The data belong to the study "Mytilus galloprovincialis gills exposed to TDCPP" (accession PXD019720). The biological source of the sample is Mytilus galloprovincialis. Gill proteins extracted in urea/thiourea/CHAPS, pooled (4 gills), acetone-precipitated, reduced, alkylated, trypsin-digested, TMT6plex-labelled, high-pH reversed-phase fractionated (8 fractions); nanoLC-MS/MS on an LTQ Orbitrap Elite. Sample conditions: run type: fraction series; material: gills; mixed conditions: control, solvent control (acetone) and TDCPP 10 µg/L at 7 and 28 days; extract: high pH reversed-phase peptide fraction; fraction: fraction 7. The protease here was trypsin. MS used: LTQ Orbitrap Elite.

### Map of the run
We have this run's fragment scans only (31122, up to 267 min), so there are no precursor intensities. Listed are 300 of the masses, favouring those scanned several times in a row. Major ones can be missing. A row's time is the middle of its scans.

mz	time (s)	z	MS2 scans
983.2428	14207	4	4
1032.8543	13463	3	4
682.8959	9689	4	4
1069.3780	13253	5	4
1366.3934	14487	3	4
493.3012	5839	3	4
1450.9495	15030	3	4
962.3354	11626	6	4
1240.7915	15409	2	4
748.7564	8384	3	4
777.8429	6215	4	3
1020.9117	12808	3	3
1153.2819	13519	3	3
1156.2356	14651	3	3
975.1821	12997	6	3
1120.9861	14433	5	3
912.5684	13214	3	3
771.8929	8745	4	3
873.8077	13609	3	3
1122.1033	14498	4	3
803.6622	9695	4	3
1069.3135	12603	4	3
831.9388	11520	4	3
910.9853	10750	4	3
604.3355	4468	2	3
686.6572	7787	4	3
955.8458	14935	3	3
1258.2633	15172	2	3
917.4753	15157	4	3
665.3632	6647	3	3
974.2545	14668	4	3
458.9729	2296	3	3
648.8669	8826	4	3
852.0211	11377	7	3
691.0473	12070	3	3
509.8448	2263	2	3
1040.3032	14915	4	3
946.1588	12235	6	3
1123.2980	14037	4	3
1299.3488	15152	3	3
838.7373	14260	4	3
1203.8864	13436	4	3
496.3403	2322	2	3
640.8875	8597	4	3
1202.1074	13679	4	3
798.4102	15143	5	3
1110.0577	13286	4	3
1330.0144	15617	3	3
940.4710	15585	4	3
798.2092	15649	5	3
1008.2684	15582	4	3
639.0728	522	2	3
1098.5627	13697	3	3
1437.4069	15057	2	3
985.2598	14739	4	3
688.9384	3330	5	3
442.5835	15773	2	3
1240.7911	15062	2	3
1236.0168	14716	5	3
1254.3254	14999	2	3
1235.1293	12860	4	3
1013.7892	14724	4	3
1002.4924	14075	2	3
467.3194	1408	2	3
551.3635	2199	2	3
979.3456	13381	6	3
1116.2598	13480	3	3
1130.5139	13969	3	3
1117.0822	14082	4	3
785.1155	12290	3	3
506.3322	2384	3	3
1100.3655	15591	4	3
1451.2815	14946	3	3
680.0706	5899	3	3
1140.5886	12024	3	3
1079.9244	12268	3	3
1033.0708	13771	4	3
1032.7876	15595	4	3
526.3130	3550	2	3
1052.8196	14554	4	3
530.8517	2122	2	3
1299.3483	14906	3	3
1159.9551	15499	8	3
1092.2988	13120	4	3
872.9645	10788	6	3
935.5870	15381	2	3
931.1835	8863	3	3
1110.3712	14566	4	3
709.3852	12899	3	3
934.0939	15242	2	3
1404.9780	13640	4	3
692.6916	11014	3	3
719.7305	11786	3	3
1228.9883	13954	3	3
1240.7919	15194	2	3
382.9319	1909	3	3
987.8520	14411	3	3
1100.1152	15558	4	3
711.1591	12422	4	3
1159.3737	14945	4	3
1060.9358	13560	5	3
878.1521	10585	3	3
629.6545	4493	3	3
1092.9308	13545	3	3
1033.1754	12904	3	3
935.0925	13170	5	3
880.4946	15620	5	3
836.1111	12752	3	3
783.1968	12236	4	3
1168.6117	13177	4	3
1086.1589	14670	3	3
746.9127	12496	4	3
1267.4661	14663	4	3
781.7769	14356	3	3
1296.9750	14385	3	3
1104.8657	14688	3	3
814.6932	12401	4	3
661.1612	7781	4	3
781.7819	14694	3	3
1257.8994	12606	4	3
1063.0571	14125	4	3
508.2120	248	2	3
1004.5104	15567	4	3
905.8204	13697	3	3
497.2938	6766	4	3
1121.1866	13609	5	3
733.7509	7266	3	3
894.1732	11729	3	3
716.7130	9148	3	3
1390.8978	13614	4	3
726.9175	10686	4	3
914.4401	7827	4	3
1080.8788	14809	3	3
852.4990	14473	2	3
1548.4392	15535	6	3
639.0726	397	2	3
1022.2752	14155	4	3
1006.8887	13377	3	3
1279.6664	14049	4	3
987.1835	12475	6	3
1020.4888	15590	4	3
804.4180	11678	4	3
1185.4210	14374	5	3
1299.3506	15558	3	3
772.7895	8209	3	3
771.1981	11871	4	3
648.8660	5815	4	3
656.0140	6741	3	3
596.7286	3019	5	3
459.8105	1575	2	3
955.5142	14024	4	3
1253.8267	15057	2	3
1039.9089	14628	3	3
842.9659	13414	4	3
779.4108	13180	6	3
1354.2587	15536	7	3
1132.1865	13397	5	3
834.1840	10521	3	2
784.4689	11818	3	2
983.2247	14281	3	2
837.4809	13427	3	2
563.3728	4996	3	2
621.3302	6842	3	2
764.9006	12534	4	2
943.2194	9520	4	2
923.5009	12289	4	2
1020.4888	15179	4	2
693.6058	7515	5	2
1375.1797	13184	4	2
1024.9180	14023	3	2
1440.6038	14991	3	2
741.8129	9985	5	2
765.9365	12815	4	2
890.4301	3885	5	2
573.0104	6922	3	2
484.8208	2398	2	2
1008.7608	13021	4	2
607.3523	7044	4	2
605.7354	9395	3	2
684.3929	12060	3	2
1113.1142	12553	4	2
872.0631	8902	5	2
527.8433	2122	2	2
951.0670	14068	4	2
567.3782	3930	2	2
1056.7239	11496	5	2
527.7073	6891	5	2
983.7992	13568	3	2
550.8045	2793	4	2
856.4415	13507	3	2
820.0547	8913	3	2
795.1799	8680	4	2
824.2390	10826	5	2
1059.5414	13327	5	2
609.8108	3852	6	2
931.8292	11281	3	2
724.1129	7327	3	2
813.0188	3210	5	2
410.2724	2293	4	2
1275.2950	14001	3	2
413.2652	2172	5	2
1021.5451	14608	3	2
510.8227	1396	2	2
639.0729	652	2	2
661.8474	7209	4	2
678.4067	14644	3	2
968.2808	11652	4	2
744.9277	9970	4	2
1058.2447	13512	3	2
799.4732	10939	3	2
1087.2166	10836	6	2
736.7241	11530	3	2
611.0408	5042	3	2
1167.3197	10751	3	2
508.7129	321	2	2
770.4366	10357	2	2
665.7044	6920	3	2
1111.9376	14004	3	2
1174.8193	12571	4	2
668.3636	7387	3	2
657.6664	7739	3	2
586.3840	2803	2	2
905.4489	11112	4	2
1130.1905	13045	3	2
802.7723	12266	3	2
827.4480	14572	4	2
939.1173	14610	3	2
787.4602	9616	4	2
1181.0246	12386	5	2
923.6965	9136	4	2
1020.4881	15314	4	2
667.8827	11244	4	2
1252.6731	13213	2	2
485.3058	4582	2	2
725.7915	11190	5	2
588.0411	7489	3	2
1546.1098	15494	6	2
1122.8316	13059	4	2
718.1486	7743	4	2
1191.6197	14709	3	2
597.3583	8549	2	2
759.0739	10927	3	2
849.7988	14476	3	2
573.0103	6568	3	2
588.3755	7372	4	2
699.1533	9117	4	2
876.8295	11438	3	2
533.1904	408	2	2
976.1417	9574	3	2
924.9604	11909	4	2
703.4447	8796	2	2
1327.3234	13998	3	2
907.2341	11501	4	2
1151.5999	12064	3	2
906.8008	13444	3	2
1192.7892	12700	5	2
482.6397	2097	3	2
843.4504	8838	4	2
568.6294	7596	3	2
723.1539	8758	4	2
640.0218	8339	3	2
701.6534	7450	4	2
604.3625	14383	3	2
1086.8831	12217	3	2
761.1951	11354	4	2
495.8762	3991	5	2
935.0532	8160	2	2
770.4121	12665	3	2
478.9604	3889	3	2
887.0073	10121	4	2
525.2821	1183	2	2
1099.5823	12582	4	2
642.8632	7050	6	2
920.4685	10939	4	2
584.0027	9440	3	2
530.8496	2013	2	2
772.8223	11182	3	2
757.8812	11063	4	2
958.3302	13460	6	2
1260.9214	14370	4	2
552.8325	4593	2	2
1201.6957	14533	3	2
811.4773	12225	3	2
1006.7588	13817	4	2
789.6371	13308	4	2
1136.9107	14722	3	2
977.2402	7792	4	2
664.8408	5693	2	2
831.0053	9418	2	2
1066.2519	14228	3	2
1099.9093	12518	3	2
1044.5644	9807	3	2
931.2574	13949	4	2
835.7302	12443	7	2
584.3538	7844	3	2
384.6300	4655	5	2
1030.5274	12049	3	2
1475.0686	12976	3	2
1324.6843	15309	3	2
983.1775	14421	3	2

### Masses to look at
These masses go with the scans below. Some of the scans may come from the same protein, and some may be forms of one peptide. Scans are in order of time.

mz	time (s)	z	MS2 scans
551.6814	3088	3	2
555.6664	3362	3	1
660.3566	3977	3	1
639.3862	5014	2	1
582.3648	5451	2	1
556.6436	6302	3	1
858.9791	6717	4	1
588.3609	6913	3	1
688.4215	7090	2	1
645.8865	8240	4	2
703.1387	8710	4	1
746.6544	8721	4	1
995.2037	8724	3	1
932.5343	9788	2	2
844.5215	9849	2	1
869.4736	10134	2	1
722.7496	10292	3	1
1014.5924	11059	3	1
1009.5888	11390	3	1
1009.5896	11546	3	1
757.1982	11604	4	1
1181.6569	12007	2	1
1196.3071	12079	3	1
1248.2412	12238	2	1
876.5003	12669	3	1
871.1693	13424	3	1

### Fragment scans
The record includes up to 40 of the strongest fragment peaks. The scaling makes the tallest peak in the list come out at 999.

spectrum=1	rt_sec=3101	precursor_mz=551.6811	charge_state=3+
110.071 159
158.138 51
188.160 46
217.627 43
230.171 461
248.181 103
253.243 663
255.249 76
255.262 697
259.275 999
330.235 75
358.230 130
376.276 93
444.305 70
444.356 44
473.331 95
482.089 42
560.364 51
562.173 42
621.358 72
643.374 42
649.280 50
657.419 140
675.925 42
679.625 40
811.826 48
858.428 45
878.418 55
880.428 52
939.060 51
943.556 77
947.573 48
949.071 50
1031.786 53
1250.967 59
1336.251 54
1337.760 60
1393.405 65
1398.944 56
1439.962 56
Proposed peptide: no reliable match

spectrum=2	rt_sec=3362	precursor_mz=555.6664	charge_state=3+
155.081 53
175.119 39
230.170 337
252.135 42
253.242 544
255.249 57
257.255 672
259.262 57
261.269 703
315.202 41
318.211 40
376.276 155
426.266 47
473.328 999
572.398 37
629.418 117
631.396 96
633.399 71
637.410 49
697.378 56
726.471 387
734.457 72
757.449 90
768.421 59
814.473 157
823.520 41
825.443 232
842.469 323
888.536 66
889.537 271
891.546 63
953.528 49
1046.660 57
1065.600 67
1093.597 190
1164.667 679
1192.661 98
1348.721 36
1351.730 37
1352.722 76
Proposed peptide: [TMT6plex]-GRPSSAGPPGVPK[TMT6plex] [confident]
Peak assignments: 230.170 (cleaved tag), 252.135 (int GPP), 376.276 (y1), 426.266 (b2-NH3), 473.328 (y2), 572.398 (y3), 629.418 (y4), 697.378 (b5-NH3), 726.471 (y5), 768.421 (b6-NH3), 814.473 (a7), 823.520 (y6), 825.443 (b7-NH3), 842.469 (b7), 1065.600 (a10), 1093.597 (b10), 1164.667 (a11), 1192.661 (b11)

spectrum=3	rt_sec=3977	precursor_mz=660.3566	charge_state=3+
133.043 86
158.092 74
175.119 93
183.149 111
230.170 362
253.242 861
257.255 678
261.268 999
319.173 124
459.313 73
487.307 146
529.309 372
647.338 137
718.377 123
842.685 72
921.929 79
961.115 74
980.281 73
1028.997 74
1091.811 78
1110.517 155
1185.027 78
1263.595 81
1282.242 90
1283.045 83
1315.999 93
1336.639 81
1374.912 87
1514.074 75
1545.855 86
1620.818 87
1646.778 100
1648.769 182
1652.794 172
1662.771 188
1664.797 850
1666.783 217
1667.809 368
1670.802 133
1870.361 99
Proposed peptide: [TMT6plex]-GSLC[Carbamidomethyl]ASC[Carbamidomethyl]QK[TMT6plex]PISGR [probable]
Peak assignments: 133.043 (imm C(cam)), 158.092 (y1-NH3), 175.119 (y1), 230.170 (cleaved tag), 319.173 (y3), 459.313 (a3), 487.307 (b3), 529.309 (y5), 647.338 (b4), 718.377 (b5)

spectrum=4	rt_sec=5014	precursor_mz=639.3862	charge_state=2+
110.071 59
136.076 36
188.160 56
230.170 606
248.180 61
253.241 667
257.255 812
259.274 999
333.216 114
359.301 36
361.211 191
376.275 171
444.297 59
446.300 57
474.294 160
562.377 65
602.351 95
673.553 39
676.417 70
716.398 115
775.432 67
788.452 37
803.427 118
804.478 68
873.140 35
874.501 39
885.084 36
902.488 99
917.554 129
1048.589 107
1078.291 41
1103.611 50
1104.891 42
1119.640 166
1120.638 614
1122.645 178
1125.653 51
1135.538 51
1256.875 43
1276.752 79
Proposed peptide: [TMT6plex]-MLQNSVK[TMT6plex] [confident]
Peak assignments: 230.170 (cleaved tag), 333.216 (a1), 361.211 (b1), 376.275 (y1), 446.300 (a2), 474.294 (b2), 562.377 (y3), 602.351 (b3), 676.417 (y4), 716.398 (b4), 775.432 (a5), 803.427 (b5), 804.478 (y5), 874.501 (a6), 902.488 (b6), 917.554 (y6)

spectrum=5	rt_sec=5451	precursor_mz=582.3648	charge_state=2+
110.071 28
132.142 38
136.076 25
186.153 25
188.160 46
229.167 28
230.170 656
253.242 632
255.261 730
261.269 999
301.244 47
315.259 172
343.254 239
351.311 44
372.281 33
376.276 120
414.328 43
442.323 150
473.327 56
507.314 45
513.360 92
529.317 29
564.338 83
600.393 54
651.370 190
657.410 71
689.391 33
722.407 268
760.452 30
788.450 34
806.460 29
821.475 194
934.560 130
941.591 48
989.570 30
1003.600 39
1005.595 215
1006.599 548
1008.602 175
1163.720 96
Proposed peptide: [TMT6plex]-LVASGMK[TMT6plex] [confident]
Peak assignments: 230.170 (cleaved tag), 315.259 (a1), 343.254 (b1), 376.276 (y1), 414.328 (a2), 442.323 (b2), 507.314 (y2), 513.360 (b3), 564.338 (y3), 600.393 (b4), 651.370 (y4), 657.410 (b5), 722.407 (y5), 788.450 (b6), 821.475 (y6), 1163.720 (prec)

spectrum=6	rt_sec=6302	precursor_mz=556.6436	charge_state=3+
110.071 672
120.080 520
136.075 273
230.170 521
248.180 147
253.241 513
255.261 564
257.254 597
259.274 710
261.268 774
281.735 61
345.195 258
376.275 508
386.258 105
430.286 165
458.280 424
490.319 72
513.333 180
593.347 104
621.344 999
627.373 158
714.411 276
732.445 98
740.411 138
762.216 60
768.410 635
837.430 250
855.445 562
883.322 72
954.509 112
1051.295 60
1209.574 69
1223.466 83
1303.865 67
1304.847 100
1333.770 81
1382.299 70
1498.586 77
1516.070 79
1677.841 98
Proposed peptide: [TMT6plex]-DIYFSVSNHK[TMT6plex] [confident]
Peak assignments: 110.071 (imm H), 120.080 (imm F), 136.075 (imm Y), 230.170 (cleaved tag), 345.195 (b1), 376.275 (y1), 430.286 (a2), 458.280 (b2), 513.333 (y2), 593.347 (a3), 621.344 (b3), 627.373 (y3), 714.411 (y4), 740.411 (a4), 768.410 (b4), 837.430 (b5-H2O), 855.445 (b5), 954.509 (b6)

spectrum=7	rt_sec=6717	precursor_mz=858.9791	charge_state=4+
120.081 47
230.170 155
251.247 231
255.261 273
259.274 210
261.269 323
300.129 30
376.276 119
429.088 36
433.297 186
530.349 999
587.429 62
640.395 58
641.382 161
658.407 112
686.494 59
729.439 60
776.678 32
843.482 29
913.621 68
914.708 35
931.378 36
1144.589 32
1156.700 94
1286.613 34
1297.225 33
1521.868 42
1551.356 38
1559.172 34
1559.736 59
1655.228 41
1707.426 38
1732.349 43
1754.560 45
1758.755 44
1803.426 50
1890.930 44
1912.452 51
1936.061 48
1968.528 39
Proposed peptide: [TMT6plex]-K[TMT6plex]VINGADK[TMT6plex]YSYTFTAENNAQPGK[TMT6plex] [probable]
Peak assignments: 120.081 (imm F), 230.170 (cleaved tag), 300.129 (int NNA), 376.276 (y1), 433.297 (y2), 530.349 (y3), 587.429 (b1), 640.395 (y4-H2O), 641.382 (y4-NH3), 658.407 (y4), 686.494 (b2), 729.439 (y5), 843.482 (y6), 913.621 (b4), 1156.700 (b7)

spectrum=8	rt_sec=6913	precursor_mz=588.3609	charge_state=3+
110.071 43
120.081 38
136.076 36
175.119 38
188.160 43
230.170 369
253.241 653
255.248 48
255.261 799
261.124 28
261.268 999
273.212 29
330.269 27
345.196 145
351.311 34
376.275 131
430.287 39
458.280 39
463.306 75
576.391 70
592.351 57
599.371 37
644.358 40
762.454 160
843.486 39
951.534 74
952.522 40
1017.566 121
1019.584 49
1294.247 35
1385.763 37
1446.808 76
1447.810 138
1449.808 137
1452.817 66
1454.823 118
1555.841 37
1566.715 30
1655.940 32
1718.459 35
Proposed peptide: [TMT6plex]-DIWK[TMT6plex]GEISK[TMT6plex] [probable]
Peak assignments: 230.170 (cleaved tag), 345.196 (b1), 376.275 (y1), 430.287 (a2), 458.280 (b2), 463.306 (y2), 576.391 (y3), 644.358 (b3), 762.454 (y5)

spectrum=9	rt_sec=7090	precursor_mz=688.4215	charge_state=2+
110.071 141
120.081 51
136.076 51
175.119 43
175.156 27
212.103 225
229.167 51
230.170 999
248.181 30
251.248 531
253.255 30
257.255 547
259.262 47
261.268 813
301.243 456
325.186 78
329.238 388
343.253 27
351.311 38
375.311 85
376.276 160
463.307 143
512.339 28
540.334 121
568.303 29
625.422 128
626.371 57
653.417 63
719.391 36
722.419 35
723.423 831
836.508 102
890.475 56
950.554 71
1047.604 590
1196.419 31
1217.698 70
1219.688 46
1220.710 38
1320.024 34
Proposed peptide: [TMT6plex]-VPNLPYSK[TMT6plex] [confident]
Peak assignments: 136.076 (imm Y), 212.103 (int PN), 230.170 (cleaved tag), 301.243 (a1), 325.186 (int PNL), 329.238 (b1), 376.276 (y1), 463.307 (y2), 512.339 (a3), 540.334 (b3), 625.422 (a4), 626.371 (y3), 653.417 (b4), 723.423 (y4), 836.508 (y5), 950.554 (y6), 1047.604 (y7)

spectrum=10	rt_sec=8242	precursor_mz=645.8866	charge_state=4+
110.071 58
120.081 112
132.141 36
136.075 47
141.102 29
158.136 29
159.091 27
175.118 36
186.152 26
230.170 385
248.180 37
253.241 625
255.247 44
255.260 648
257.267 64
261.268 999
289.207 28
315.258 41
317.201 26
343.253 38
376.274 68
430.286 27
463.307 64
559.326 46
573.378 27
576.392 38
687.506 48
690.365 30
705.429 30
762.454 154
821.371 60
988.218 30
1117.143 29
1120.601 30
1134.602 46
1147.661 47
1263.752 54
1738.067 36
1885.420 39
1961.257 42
Compared with scan 8, the neutral mass is about 817.46 Da heavier. Shared peaks include that scan's y1, y2, y3 and y5.
Proposed peptide: [TMT6plex]-SIEMK[TMT6plex]DIWK[TMT6plex]GEISK[TMT6plex] [probable]
Peak assignments: 159.091 (imm W), 230.170 (cleaved tag), 289.207 (a1), 317.201 (b1), 376.274 (y1), 430.286 (b2), 463.307 (y2), 559.326 (b3), 576.392 (y3), 690.365 (b4), 705.429 (y4), 762.454 (y5)

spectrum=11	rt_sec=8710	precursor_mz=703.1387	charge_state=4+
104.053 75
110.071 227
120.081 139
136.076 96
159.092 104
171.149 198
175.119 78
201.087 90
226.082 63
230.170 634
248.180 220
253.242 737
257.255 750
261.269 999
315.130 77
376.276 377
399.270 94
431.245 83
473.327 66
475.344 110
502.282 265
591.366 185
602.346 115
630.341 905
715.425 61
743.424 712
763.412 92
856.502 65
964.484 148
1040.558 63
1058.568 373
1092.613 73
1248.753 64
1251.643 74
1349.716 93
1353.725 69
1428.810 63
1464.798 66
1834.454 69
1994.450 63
Proposed peptide: [TMT6plex]-SGGAQLLSDMIVSK[TMT6plex]GGSGDSQK[TMT6plex] [probable]
Peak assignments: 104.053 (imm M), 230.170 (cleaved tag), 376.276 (y1), 431.245 (b3), 502.282 (b4), 591.366 (y3), 602.346 (a5), 630.341 (b5), 715.425 (a6), 743.424 (b6), 763.412 (y5), 856.502 (b7), 964.484 (y8), 1040.558 (b9-H2O), 1058.568 (b9)

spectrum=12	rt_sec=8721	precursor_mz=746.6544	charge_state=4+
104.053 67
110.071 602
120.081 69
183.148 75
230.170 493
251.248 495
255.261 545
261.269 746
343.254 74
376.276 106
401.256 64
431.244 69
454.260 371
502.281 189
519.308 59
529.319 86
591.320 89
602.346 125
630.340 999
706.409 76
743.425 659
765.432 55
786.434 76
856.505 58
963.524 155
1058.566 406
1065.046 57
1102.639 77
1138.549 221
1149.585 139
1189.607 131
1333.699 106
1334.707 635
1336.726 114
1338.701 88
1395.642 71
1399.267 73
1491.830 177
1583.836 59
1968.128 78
Relative to scan 11, this peptide measures about 174.06 Da heavier. The peaks in common include scan 11's b3, b4, b5, b6, b7 and b9. Moved by the same mass: scan 11's y3 to 765.432 (y5 here), y8 to 1138.549 (y10 here).
Proposed peptide: [TMT6plex]-SGGAQLLSDMIVSK[TMT6plex]GGSGDSQK[TMT6plex]SS [probable]
Peak assignments: 104.053 (imm M), 230.170 (cleaved tag), 431.244 (b3), 502.281 (b4), 602.346 (a5), 630.340 (b5), 743.425 (b6), 765.432 (y5), 856.505 (b7), 963.524 (y15++), 1058.566 (b9), 1138.549 (y10), 1189.607 (b10)
Likely interfering peptide: [TMT6plex]-LGEWAGLC[Carbamidomethyl]K[TMT6plex] (2+, m/z 746.42): 376.276 (y1), 529.319 (b3), 706.409 (y4), 786.434 (b5), 1149.585 (y8)

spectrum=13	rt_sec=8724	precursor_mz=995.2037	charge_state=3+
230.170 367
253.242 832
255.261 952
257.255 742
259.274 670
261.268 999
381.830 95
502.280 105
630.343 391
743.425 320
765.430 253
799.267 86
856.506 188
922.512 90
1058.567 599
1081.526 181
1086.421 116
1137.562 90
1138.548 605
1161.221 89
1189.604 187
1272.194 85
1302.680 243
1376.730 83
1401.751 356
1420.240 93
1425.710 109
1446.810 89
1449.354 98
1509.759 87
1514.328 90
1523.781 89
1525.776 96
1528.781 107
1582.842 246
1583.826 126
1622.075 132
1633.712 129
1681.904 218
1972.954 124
Same neutral mass as scan 12, at another charge and at about the same time. Shared peaks include that scan's b4, b5, b6, b7, b9, b10, y5 and y10.
Proposed peptide: [TMT6plex]-SGGAQLLSDMIVSK[TMT6plex]GGSGDSQK[TMT6plex]SS [probable]
Peak assignments: 230.170 (cleaved tag), 502.280 (b4), 630.343 (b5), 743.425 (b6), 765.430 (y5), 856.506 (b7), 1058.567 (b9), 1081.526 (y9), 1138.548 (y10), 1189.604 (b10), 1302.680 (b11), 1401.751 (b12), 1582.842 (y12), 1681.904 (y13)

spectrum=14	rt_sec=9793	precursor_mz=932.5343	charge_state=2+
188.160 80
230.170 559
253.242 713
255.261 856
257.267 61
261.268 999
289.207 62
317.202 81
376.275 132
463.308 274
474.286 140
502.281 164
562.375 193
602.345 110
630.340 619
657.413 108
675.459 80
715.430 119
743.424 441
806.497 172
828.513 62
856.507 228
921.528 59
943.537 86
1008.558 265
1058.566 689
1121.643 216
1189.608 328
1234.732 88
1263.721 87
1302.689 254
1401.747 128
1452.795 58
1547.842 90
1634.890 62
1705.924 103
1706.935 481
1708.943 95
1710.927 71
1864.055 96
Compared with scan 11, the neutral mass is about 945.47 Da lighter. Recurring here: scan 11's b4, b5, b6, b7, b9 and y1.
Proposed peptide: [TMT6plex]-SGGAQLLSDMIVSK[TMT6plex] [confident]
Peak assignments: 230.170 (cleaved tag), 289.207 (a1), 317.202 (b1), 376.275 (y1), 463.308 (y2), 474.286 (a4), 502.281 (b4), 562.375 (y3), 602.345 (a5), 630.340 (b5), 675.459 (y4), 715.430 (a6), 743.424 (b6), 806.497 (y5), 828.513 (a7), 856.507 (b7), 921.528 (y6), 943.537 (b8), 1008.558 (y7), 1058.566 (b9), 1121.643 (y8), 1189.608 (b10), 1234.732 (y9), 1302.689 (b11), 1401.747 (b12), 1864.055 (prec)

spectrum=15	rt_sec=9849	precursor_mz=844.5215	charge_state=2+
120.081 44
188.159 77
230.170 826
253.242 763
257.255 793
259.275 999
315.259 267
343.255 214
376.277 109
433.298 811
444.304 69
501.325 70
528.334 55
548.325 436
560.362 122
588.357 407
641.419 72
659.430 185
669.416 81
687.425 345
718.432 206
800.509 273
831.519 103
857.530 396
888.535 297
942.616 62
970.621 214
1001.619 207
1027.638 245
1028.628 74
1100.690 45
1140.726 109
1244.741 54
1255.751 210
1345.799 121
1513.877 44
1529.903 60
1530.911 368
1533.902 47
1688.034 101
Proposed peptide: [TMT6plex]-ITGSVLGLGIN[Deamidated]GK[TMT6plex] [confident]
Peak assignments: 230.170 (cleaved tag), 315.259 (a1), 343.255 (b1), 376.277 (y1), 433.298 (y2), 444.304 (b2), 501.325 (b3), 548.325 (y3), 560.362 (a4), 588.357 (b4), 659.430 (a5), 669.416 (b5-H2O), 687.425 (b5), 718.432 (y5), 800.509 (b6), 831.519 (y6), 857.530 (b7), 888.535 (y7), 942.616 (a8), 970.621 (b8), 1001.619 (y8), 1027.638 (b9), 1100.690 (y9), 1140.726 (b10), 1244.741 (y11), 1255.751 (b11), 1345.799 (y12), 1688.034 (prec)

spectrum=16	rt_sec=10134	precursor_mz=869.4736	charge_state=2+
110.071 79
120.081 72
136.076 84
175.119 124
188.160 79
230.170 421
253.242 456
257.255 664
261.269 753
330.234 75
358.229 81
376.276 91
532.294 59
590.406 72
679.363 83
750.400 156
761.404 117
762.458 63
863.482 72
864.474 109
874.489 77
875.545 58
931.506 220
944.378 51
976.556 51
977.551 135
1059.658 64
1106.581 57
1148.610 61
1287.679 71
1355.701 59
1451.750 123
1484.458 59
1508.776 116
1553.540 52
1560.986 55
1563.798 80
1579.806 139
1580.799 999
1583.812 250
Proposed peptide: [TMT6plex]-GPFTEIGINEYLR [confident]
Peak assignments: 120.081 (imm F), 136.076 (imm Y), 175.119 (y1), 230.170 (cleaved tag), 761.404 (b5), 864.474 (y7), 874.489 (b6), 931.506 (b7), 977.551 (y8), 1106.581 (y9), 1287.679 (b10), 1451.750 (y12), 1563.798 (b12)

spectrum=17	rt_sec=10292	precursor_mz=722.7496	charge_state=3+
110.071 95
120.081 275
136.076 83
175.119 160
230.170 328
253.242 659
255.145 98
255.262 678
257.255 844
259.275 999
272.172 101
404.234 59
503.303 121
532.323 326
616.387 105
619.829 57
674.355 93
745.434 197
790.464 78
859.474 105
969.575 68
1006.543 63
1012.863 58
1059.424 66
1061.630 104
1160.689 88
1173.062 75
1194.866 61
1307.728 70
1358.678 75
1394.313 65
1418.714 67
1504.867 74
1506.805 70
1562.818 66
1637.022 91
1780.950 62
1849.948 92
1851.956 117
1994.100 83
Proposed peptide: [TMT6plex]-SSVLENFVGK[TMT6plex]DFLPR [confident]
Peak assignments: 120.081 (imm F), 175.119 (y1), 230.170 (cleaved tag), 255.145 (y2-NH3), 272.172 (y2), 404.234 (b2), 503.303 (b3), 532.323 (y4), 616.387 (b4), 745.434 (b5), 859.474 (b6), 1006.543 (b7), 1061.630 (y7)

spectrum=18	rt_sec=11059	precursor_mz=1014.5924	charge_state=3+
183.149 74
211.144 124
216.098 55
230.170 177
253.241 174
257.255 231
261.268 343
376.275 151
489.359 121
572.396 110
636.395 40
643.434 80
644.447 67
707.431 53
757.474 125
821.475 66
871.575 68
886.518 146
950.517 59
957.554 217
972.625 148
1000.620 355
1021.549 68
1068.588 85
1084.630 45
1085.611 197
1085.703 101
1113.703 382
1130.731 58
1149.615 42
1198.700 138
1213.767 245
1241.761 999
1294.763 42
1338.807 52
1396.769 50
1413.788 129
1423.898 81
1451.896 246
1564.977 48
Proposed peptide: [TMT6plex]-GK[TMT6plex]LNELQPLISQLQAENAM[Oxidation]LK[TMT6plex] [confident]
Peak assignments: 183.149 (int PL-CO), 211.144 (int PL), 216.098 (int SQ), 230.170 (cleaved tag), 376.275 (y1), 489.359 (y2), 572.396 (y3-CH4SO), 636.395 (y3), 643.434 (y4-CH4SO), 644.447 (b2), 707.431 (y4), 757.474 (y5-CH4SO), 821.475 (y5), 871.575 (b4), 886.518 (y6-CH4SO), 950.517 (y6), 957.554 (y7-CH4SO), 972.625 (a5), 1000.620 (b5), 1021.549 (y7), 1085.611 (y8-CH4SO), 1085.703 (a6), 1113.703 (b6), 1149.615 (y8), 1198.700 (y9-CH4SO), 1213.767 (a7), 1241.761 (b7), 1338.807 (b8), 1413.788 (y11-CH4SO), 1423.898 (a9), 1451.896 (b9), 1564.977 (b10)

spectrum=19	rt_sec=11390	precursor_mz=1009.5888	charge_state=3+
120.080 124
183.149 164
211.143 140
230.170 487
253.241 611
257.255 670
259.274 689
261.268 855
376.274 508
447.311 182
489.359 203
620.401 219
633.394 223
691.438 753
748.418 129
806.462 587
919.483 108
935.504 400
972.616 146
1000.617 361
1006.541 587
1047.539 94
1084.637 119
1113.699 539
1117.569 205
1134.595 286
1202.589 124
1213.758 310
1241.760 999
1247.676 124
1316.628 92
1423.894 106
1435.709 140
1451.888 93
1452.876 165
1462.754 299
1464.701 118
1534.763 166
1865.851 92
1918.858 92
Against scan 18, this peptide measures about 15.01 Da lighter. Recurring here: that scan's b5, b6, b7, b9, y1 and y2. Shifted by that mass: that scan's y5 to 806.462, y6 to 935.504, y7 to 1006.541, y8 to 1134.595.
Proposed peptide: [TMT6plex]-GK[TMT6plex]LNELQPLISQLQAEN[Deamidated]AMLK[TMT6plex] [confident]
Peak assignments: 183.149 (int PL-CO), 211.143 (int PL), 230.170 (cleaved tag), 376.274 (y1), 489.359 (y2), 620.401 (y3), 691.438 (y4), 806.462 (y5), 935.504 (y6), 972.616 (a5), 1000.617 (b5), 1006.541 (y7), 1113.699 (b6), 1117.569 (y8-NH3), 1134.595 (y8), 1213.758 (a7), 1241.760 (b7), 1247.676 (y9), 1423.894 (a9), 1451.888 (b9), 1462.754 (y11)

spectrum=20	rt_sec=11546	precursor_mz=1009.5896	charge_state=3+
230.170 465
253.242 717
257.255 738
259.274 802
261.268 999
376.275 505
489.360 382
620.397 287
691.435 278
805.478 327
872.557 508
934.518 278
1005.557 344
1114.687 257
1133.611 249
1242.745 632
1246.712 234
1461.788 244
Same precursor as scan 19, but 3 min later. A modification may sit on another residue here, which would move the fragments between the two sites. The peaks in common include scan 19's y1, y2, y3 and y4.
Proposed peptide: [TMT6plex]-GK[TMT6plex]LN[Deamidated]ELQPLISQLQAENAMLK[TMT6plex] [probable]
Peak assignments: 230.170 (cleaved tag), 376.275 (y1), 489.360 (y2), 620.397 (y3), 691.435 (y4), 805.478 (y5), 872.557 (b4), 934.518 (y6), 1005.557 (y7), 1114.687 (b6), 1133.611 (y8), 1242.745 (b7), 1461.788 (y11)

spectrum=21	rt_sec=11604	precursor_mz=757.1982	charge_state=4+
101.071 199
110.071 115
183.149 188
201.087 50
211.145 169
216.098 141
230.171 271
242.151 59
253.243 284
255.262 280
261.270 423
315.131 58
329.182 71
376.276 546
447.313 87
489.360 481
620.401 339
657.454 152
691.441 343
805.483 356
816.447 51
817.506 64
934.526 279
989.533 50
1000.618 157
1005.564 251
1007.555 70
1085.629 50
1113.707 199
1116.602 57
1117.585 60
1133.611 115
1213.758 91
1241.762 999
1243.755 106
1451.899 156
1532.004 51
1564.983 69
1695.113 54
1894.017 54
Compared with scan 19, this peptide measures about 0.98 Da lighter. Recurring here: scan 19's b5, b6, b7, b9, y1, y2, y3 and y4. Shifted by that mass: that scan's y5 to 805.483, y6 to 934.526, y7 to 1005.564, y8 to 1133.611.
Proposed peptide: [TMT6plex]-GK[TMT6plex]LNELQPLISQLQAENAMLK[TMT6plex] [confident]
Peak assignments: 101.071 (imm Q), 183.149 (int PL-CO), 201.087 (int AE), 211.145 (int PL), 216.098 (int SQ), 230.171 (cleaved tag), 242.151 (int LQ), 315.131 (int AEN), 329.182 (int ISQ), 376.276 (y1), 489.360 (y2), 620.401 (y3), 691.441 (y4), 805.483 (y5), 817.506 (b11-H2O++), 934.526 (y6), 1000.618 (b5), 1005.564 (y7), 1113.707 (b6), 1116.602 (y8-NH3), 1133.611 (y8), 1241.762 (b7), 1451.899 (b9), 1564.983 (b10)

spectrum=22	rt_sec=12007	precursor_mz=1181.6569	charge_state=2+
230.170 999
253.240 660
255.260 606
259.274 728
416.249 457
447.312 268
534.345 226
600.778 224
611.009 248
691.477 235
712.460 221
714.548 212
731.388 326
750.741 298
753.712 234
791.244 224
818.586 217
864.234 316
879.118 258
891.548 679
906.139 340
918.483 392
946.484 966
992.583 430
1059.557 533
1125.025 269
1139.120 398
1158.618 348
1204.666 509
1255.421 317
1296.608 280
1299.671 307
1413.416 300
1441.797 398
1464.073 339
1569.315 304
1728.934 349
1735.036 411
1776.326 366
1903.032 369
Proposed peptide: [TMT6plex]-WISDNTIVPDTPLFSAK[TMT6plex] [confident]
Peak assignments: 230.170 (cleaved tag), 416.249 (b1), 447.312 (y2), 534.345 (y3), 731.388 (b4), 891.548 (y6), 918.483 (a6), 946.484 (b6), 992.583 (y7), 1059.557 (b7), 1158.618 (b8), 1204.666 (y9), 1728.934 (y14-H2O)

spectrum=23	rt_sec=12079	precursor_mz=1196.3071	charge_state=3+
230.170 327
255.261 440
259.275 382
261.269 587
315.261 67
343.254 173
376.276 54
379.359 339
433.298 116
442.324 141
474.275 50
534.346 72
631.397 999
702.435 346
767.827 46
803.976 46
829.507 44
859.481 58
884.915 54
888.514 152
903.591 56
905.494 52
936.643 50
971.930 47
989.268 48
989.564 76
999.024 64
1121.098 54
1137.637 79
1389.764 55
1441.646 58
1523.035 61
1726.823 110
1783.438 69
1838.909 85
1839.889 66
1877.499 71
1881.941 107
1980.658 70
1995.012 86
Relative to scan 5, the neutral mass is about 2423.18 Da heavier. Shared peaks include scan 5's b1, b2 and y1.
Proposed peptide: [TMT6plex]-LVASGMK[TMT6plex]DEASYGDIIVENFTWAPTGK[TMT6plex] [probable]
Peak assignments: 230.170 (cleaved tag), 315.261 (a1), 343.254 (b1), 376.276 (y1), 433.298 (y2), 442.324 (b2), 534.346 (y3), 631.397 (y4), 702.435 (y5), 888.514 (y6), 989.564 (y7)

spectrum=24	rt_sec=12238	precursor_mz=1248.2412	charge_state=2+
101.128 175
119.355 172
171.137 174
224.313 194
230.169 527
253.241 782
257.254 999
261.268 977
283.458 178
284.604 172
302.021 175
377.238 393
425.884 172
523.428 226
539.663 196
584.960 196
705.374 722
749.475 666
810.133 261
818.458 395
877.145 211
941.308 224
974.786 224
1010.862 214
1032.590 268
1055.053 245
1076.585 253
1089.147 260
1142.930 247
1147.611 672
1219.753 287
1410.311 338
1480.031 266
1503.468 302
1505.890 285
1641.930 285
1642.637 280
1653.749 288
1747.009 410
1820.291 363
Proposed peptide: [TMT6plex]-FVNDLLTDK[TMT6plex]LEPYLK[TMT6plex] [probable]
Peak assignments: 230.169 (cleaved tag), 377.238 (b1), 705.374 (b4), 749.475 (y4), 818.458 (b5), 1032.590 (b7), 1147.611 (b8), 1747.009 (b11)

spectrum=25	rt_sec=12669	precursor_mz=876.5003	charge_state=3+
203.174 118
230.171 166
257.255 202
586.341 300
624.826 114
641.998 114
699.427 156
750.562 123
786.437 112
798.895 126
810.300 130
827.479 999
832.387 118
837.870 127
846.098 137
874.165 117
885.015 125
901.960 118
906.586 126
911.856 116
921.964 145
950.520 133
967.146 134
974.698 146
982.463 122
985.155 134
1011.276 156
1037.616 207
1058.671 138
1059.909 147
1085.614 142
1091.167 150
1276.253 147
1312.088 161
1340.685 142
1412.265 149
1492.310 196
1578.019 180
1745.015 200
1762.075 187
Compared with scan 18, the neutral mass is about 414.28 Da lighter. Shared peaks include scan 18's y6. Moved by the same mass: scan 18's b5 to 586.341 (b3 here), b6 to 699.427 (b4 here), b7 to 827.479 (b5 here), b9 to 1037.616 (b7 here).
Proposed peptide: [TMT6plex]-LNELQPLISQLQAENAM[Oxidation]LK[TMT6plex] [probable]
Peak assignments: 230.171 (cleaved tag), 586.341 (b3), 699.427 (b4), 827.479 (b5), 950.520 (y6), 1037.616 (b7), 1085.614 (y8-CH4SO)

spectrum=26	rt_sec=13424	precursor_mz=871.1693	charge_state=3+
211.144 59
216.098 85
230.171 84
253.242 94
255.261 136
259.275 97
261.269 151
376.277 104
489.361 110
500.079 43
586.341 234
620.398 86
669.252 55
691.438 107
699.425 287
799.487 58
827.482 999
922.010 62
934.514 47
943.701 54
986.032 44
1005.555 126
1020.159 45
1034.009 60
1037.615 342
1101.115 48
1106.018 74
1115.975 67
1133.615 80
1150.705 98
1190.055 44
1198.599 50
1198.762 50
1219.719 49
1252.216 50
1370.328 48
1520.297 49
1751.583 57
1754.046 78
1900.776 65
Relative to scan 25, the neutral mass is about 15.99 Da lighter. Shared peaks include that scan's b3, b4, b5 and b7. Moved by the same mass: scan 25's y6 to 934.514.
Proposed peptide: [TMT6plex]-LNELQPLISQLQAENAMLK[TMT6plex] [confident]
Peak assignments: 211.144 (int PL), 216.098 (int SQ), 230.171 (cleaved tag), 376.277 (y1), 489.361 (y2), 586.341 (b3), 620.398 (y3), 691.438 (y4), 699.425 (b4), 799.487 (a5), 827.482 (b5), 934.514 (y6), 1005.555 (y7), 1037.615 (b7), 1133.615 (y8), 1150.705 (b8), 1219.719 (b9-H2O)

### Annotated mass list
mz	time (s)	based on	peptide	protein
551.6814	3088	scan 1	unassigned	-
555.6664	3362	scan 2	[TMT6plex]-GRPSSAGPPGVPK[TMT6plex]	dynamin GTPase (A0A8B6FL00)
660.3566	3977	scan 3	[TMT6plex]-GSLC[Carbamidomethyl]ASC[Carbamidomethyl]QK[TMT6plex]PISGR	LIM zinc-binding domain-containing protein (A0A8B6FBW2)
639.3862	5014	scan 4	[TMT6plex]-MLQNSVK[TMT6plex]	Dynein heavy chain, axonemal (A0A8B6BDQ5)
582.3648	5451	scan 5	[TMT6plex]-LVASGMK[TMT6plex]	Uncharacterized protein (A0A8B6HIV7)
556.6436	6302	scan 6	[TMT6plex]-DIYFSVSNHK[TMT6plex]	Protein disulfide-isomerase (A0A8B6G1S8)
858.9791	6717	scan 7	[TMT6plex]-K[TMT6plex]VINGADK[TMT6plex]YSYTFTAENNAQPGK[TMT6plex]	Uncharacterized protein (A0A8B6HIV7)
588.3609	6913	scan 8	[TMT6plex]-DIWK[TMT6plex]GEISK[TMT6plex]	Uncharacterized protein (A0A8B6HIV7)
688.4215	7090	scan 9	[TMT6plex]-VPNLPYSK[TMT6plex]	Dynein heavy chain, axonemal (A0A8B6BDQ5)
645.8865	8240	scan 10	[TMT6plex]-SIEMK[TMT6plex]DIWK[TMT6plex]GEISK[TMT6plex]	Uncharacterized protein (A0A8B6HIV7)
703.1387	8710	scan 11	[TMT6plex]-SGGAQLLSDMIVSK[TMT6plex]GGSGDSQK[TMT6plex]	Uncharacterized protein (A0A8B6HIV7)
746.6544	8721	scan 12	[TMT6plex]-SGGAQLLSDMIVSK[TMT6plex]GGSGDSQK[TMT6plex]SS	Uncharacterized protein (A0A8B6HIV7)
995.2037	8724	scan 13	[TMT6plex]-SGGAQLLSDMIVSK[TMT6plex]GGSGDSQK[TMT6plex]SS	Uncharacterized protein (A0A8B6HIV7)
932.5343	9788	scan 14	[TMT6plex]-SGGAQLLSDMIVSK[TMT6plex]	Uncharacterized protein (A0A8B6HIV7)
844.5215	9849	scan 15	[TMT6plex]-ITGSVLGLGIN[Deamidated]GK[TMT6plex]	non-specific serine/threonine protein kinase (A0A8B6HD03)
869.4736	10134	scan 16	[TMT6plex]-GPFTEIGINEYLR	protein disulfide-isomerase (A0A8B6FXU3)
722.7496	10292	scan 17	[TMT6plex]-SSVLENFVGK[TMT6plex]DFLPR	dynamin GTPase (A0A8B6FL00)
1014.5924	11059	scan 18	[TMT6plex]-GK[TMT6plex]LNELQPLISQLQAENAM[Oxidation]LK[TMT6plex]	Uncharacterized protein (A0A8B6HIV7)
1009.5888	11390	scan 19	[TMT6plex]-GK[TMT6plex]LNELQPLISQLQAEN[Deamidated]AMLK[TMT6plex]	Uncharacterized protein (A0A8B6HIV7)
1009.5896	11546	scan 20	[TMT6plex]-GK[TMT6plex]LN[Deamidated]ELQPLISQLQAENAMLK[TMT6plex]	Uncharacterized protein (A0A8B6HIV7)
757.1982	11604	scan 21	[TMT6plex]-GK[TMT6plex]LNELQPLISQLQAENAMLK[TMT6plex]	Uncharacterized protein (A0A8B6HIV7)
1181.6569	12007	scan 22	[TMT6plex]-WISDNTIVPDTPLFSAK[TMT6plex]	non-specific serine/threonine protein kinase (A0A8B6HD03)
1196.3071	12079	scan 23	[TMT6plex]-LVASGMK[TMT6plex]DEASYGDIIVENFTWAPTGK[TMT6plex]	Uncharacterized protein (A0A8B6HIV7)
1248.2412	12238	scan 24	[TMT6plex]-FVNDLLTDK[TMT6plex]LEPYLK[TMT6plex]	Protein disulfide-isomerase (A0A8B6G1S8)
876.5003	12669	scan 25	[TMT6plex]-LNELQPLISQLQAENAM[Oxidation]LK[TMT6plex]	Uncharacterized protein (A0A8B6HIV7)
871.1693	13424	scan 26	[TMT6plex]-LNELQPLISQLQAENAMLK[TMT6plex]	Uncharacterized protein (A0A8B6HIV7)

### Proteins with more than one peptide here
- Scans 2 and 17: 2 peptides of dynamin GTPase (MGAL_10B034037, A0A8B6FL00). These scans cover residues 46-60 and 901-913 of its 927 residues.
- Scans 4 and 9: 2 peptides of Dynein heavy chain, axonemal (MGAL_10B033360, A0A8B6BDQ5). These scans cover residues 971-978 and 2133-2139 of its 2717 residues.
- Scans 5, 7, 8, 10, 11, 12, 13, 14, 18, 19, 20, 21, 23, 25 and 26: 10 peptides of Uncharacterized protein (MGAL_10B077567, A0A8B6HIV7). These scans cover residues 277-290, 344-364, 446-469, 518-540 and 544-570 of its 590 residues.
- Scans 6 and 24: 2 peptides of Protein disulfide-isomerase (MGAL_10B041861, A0A8B6G1S8). These scans cover residues 284-293 and 338-352 of its 492 residues.
- Scans 15 and 22: 2 peptides of non-specific serine/threonine protein kinase (MGAL_10B001081, A0A8B6HD03). These scans cover residues 24-36 and 284-300 of its 355 residues.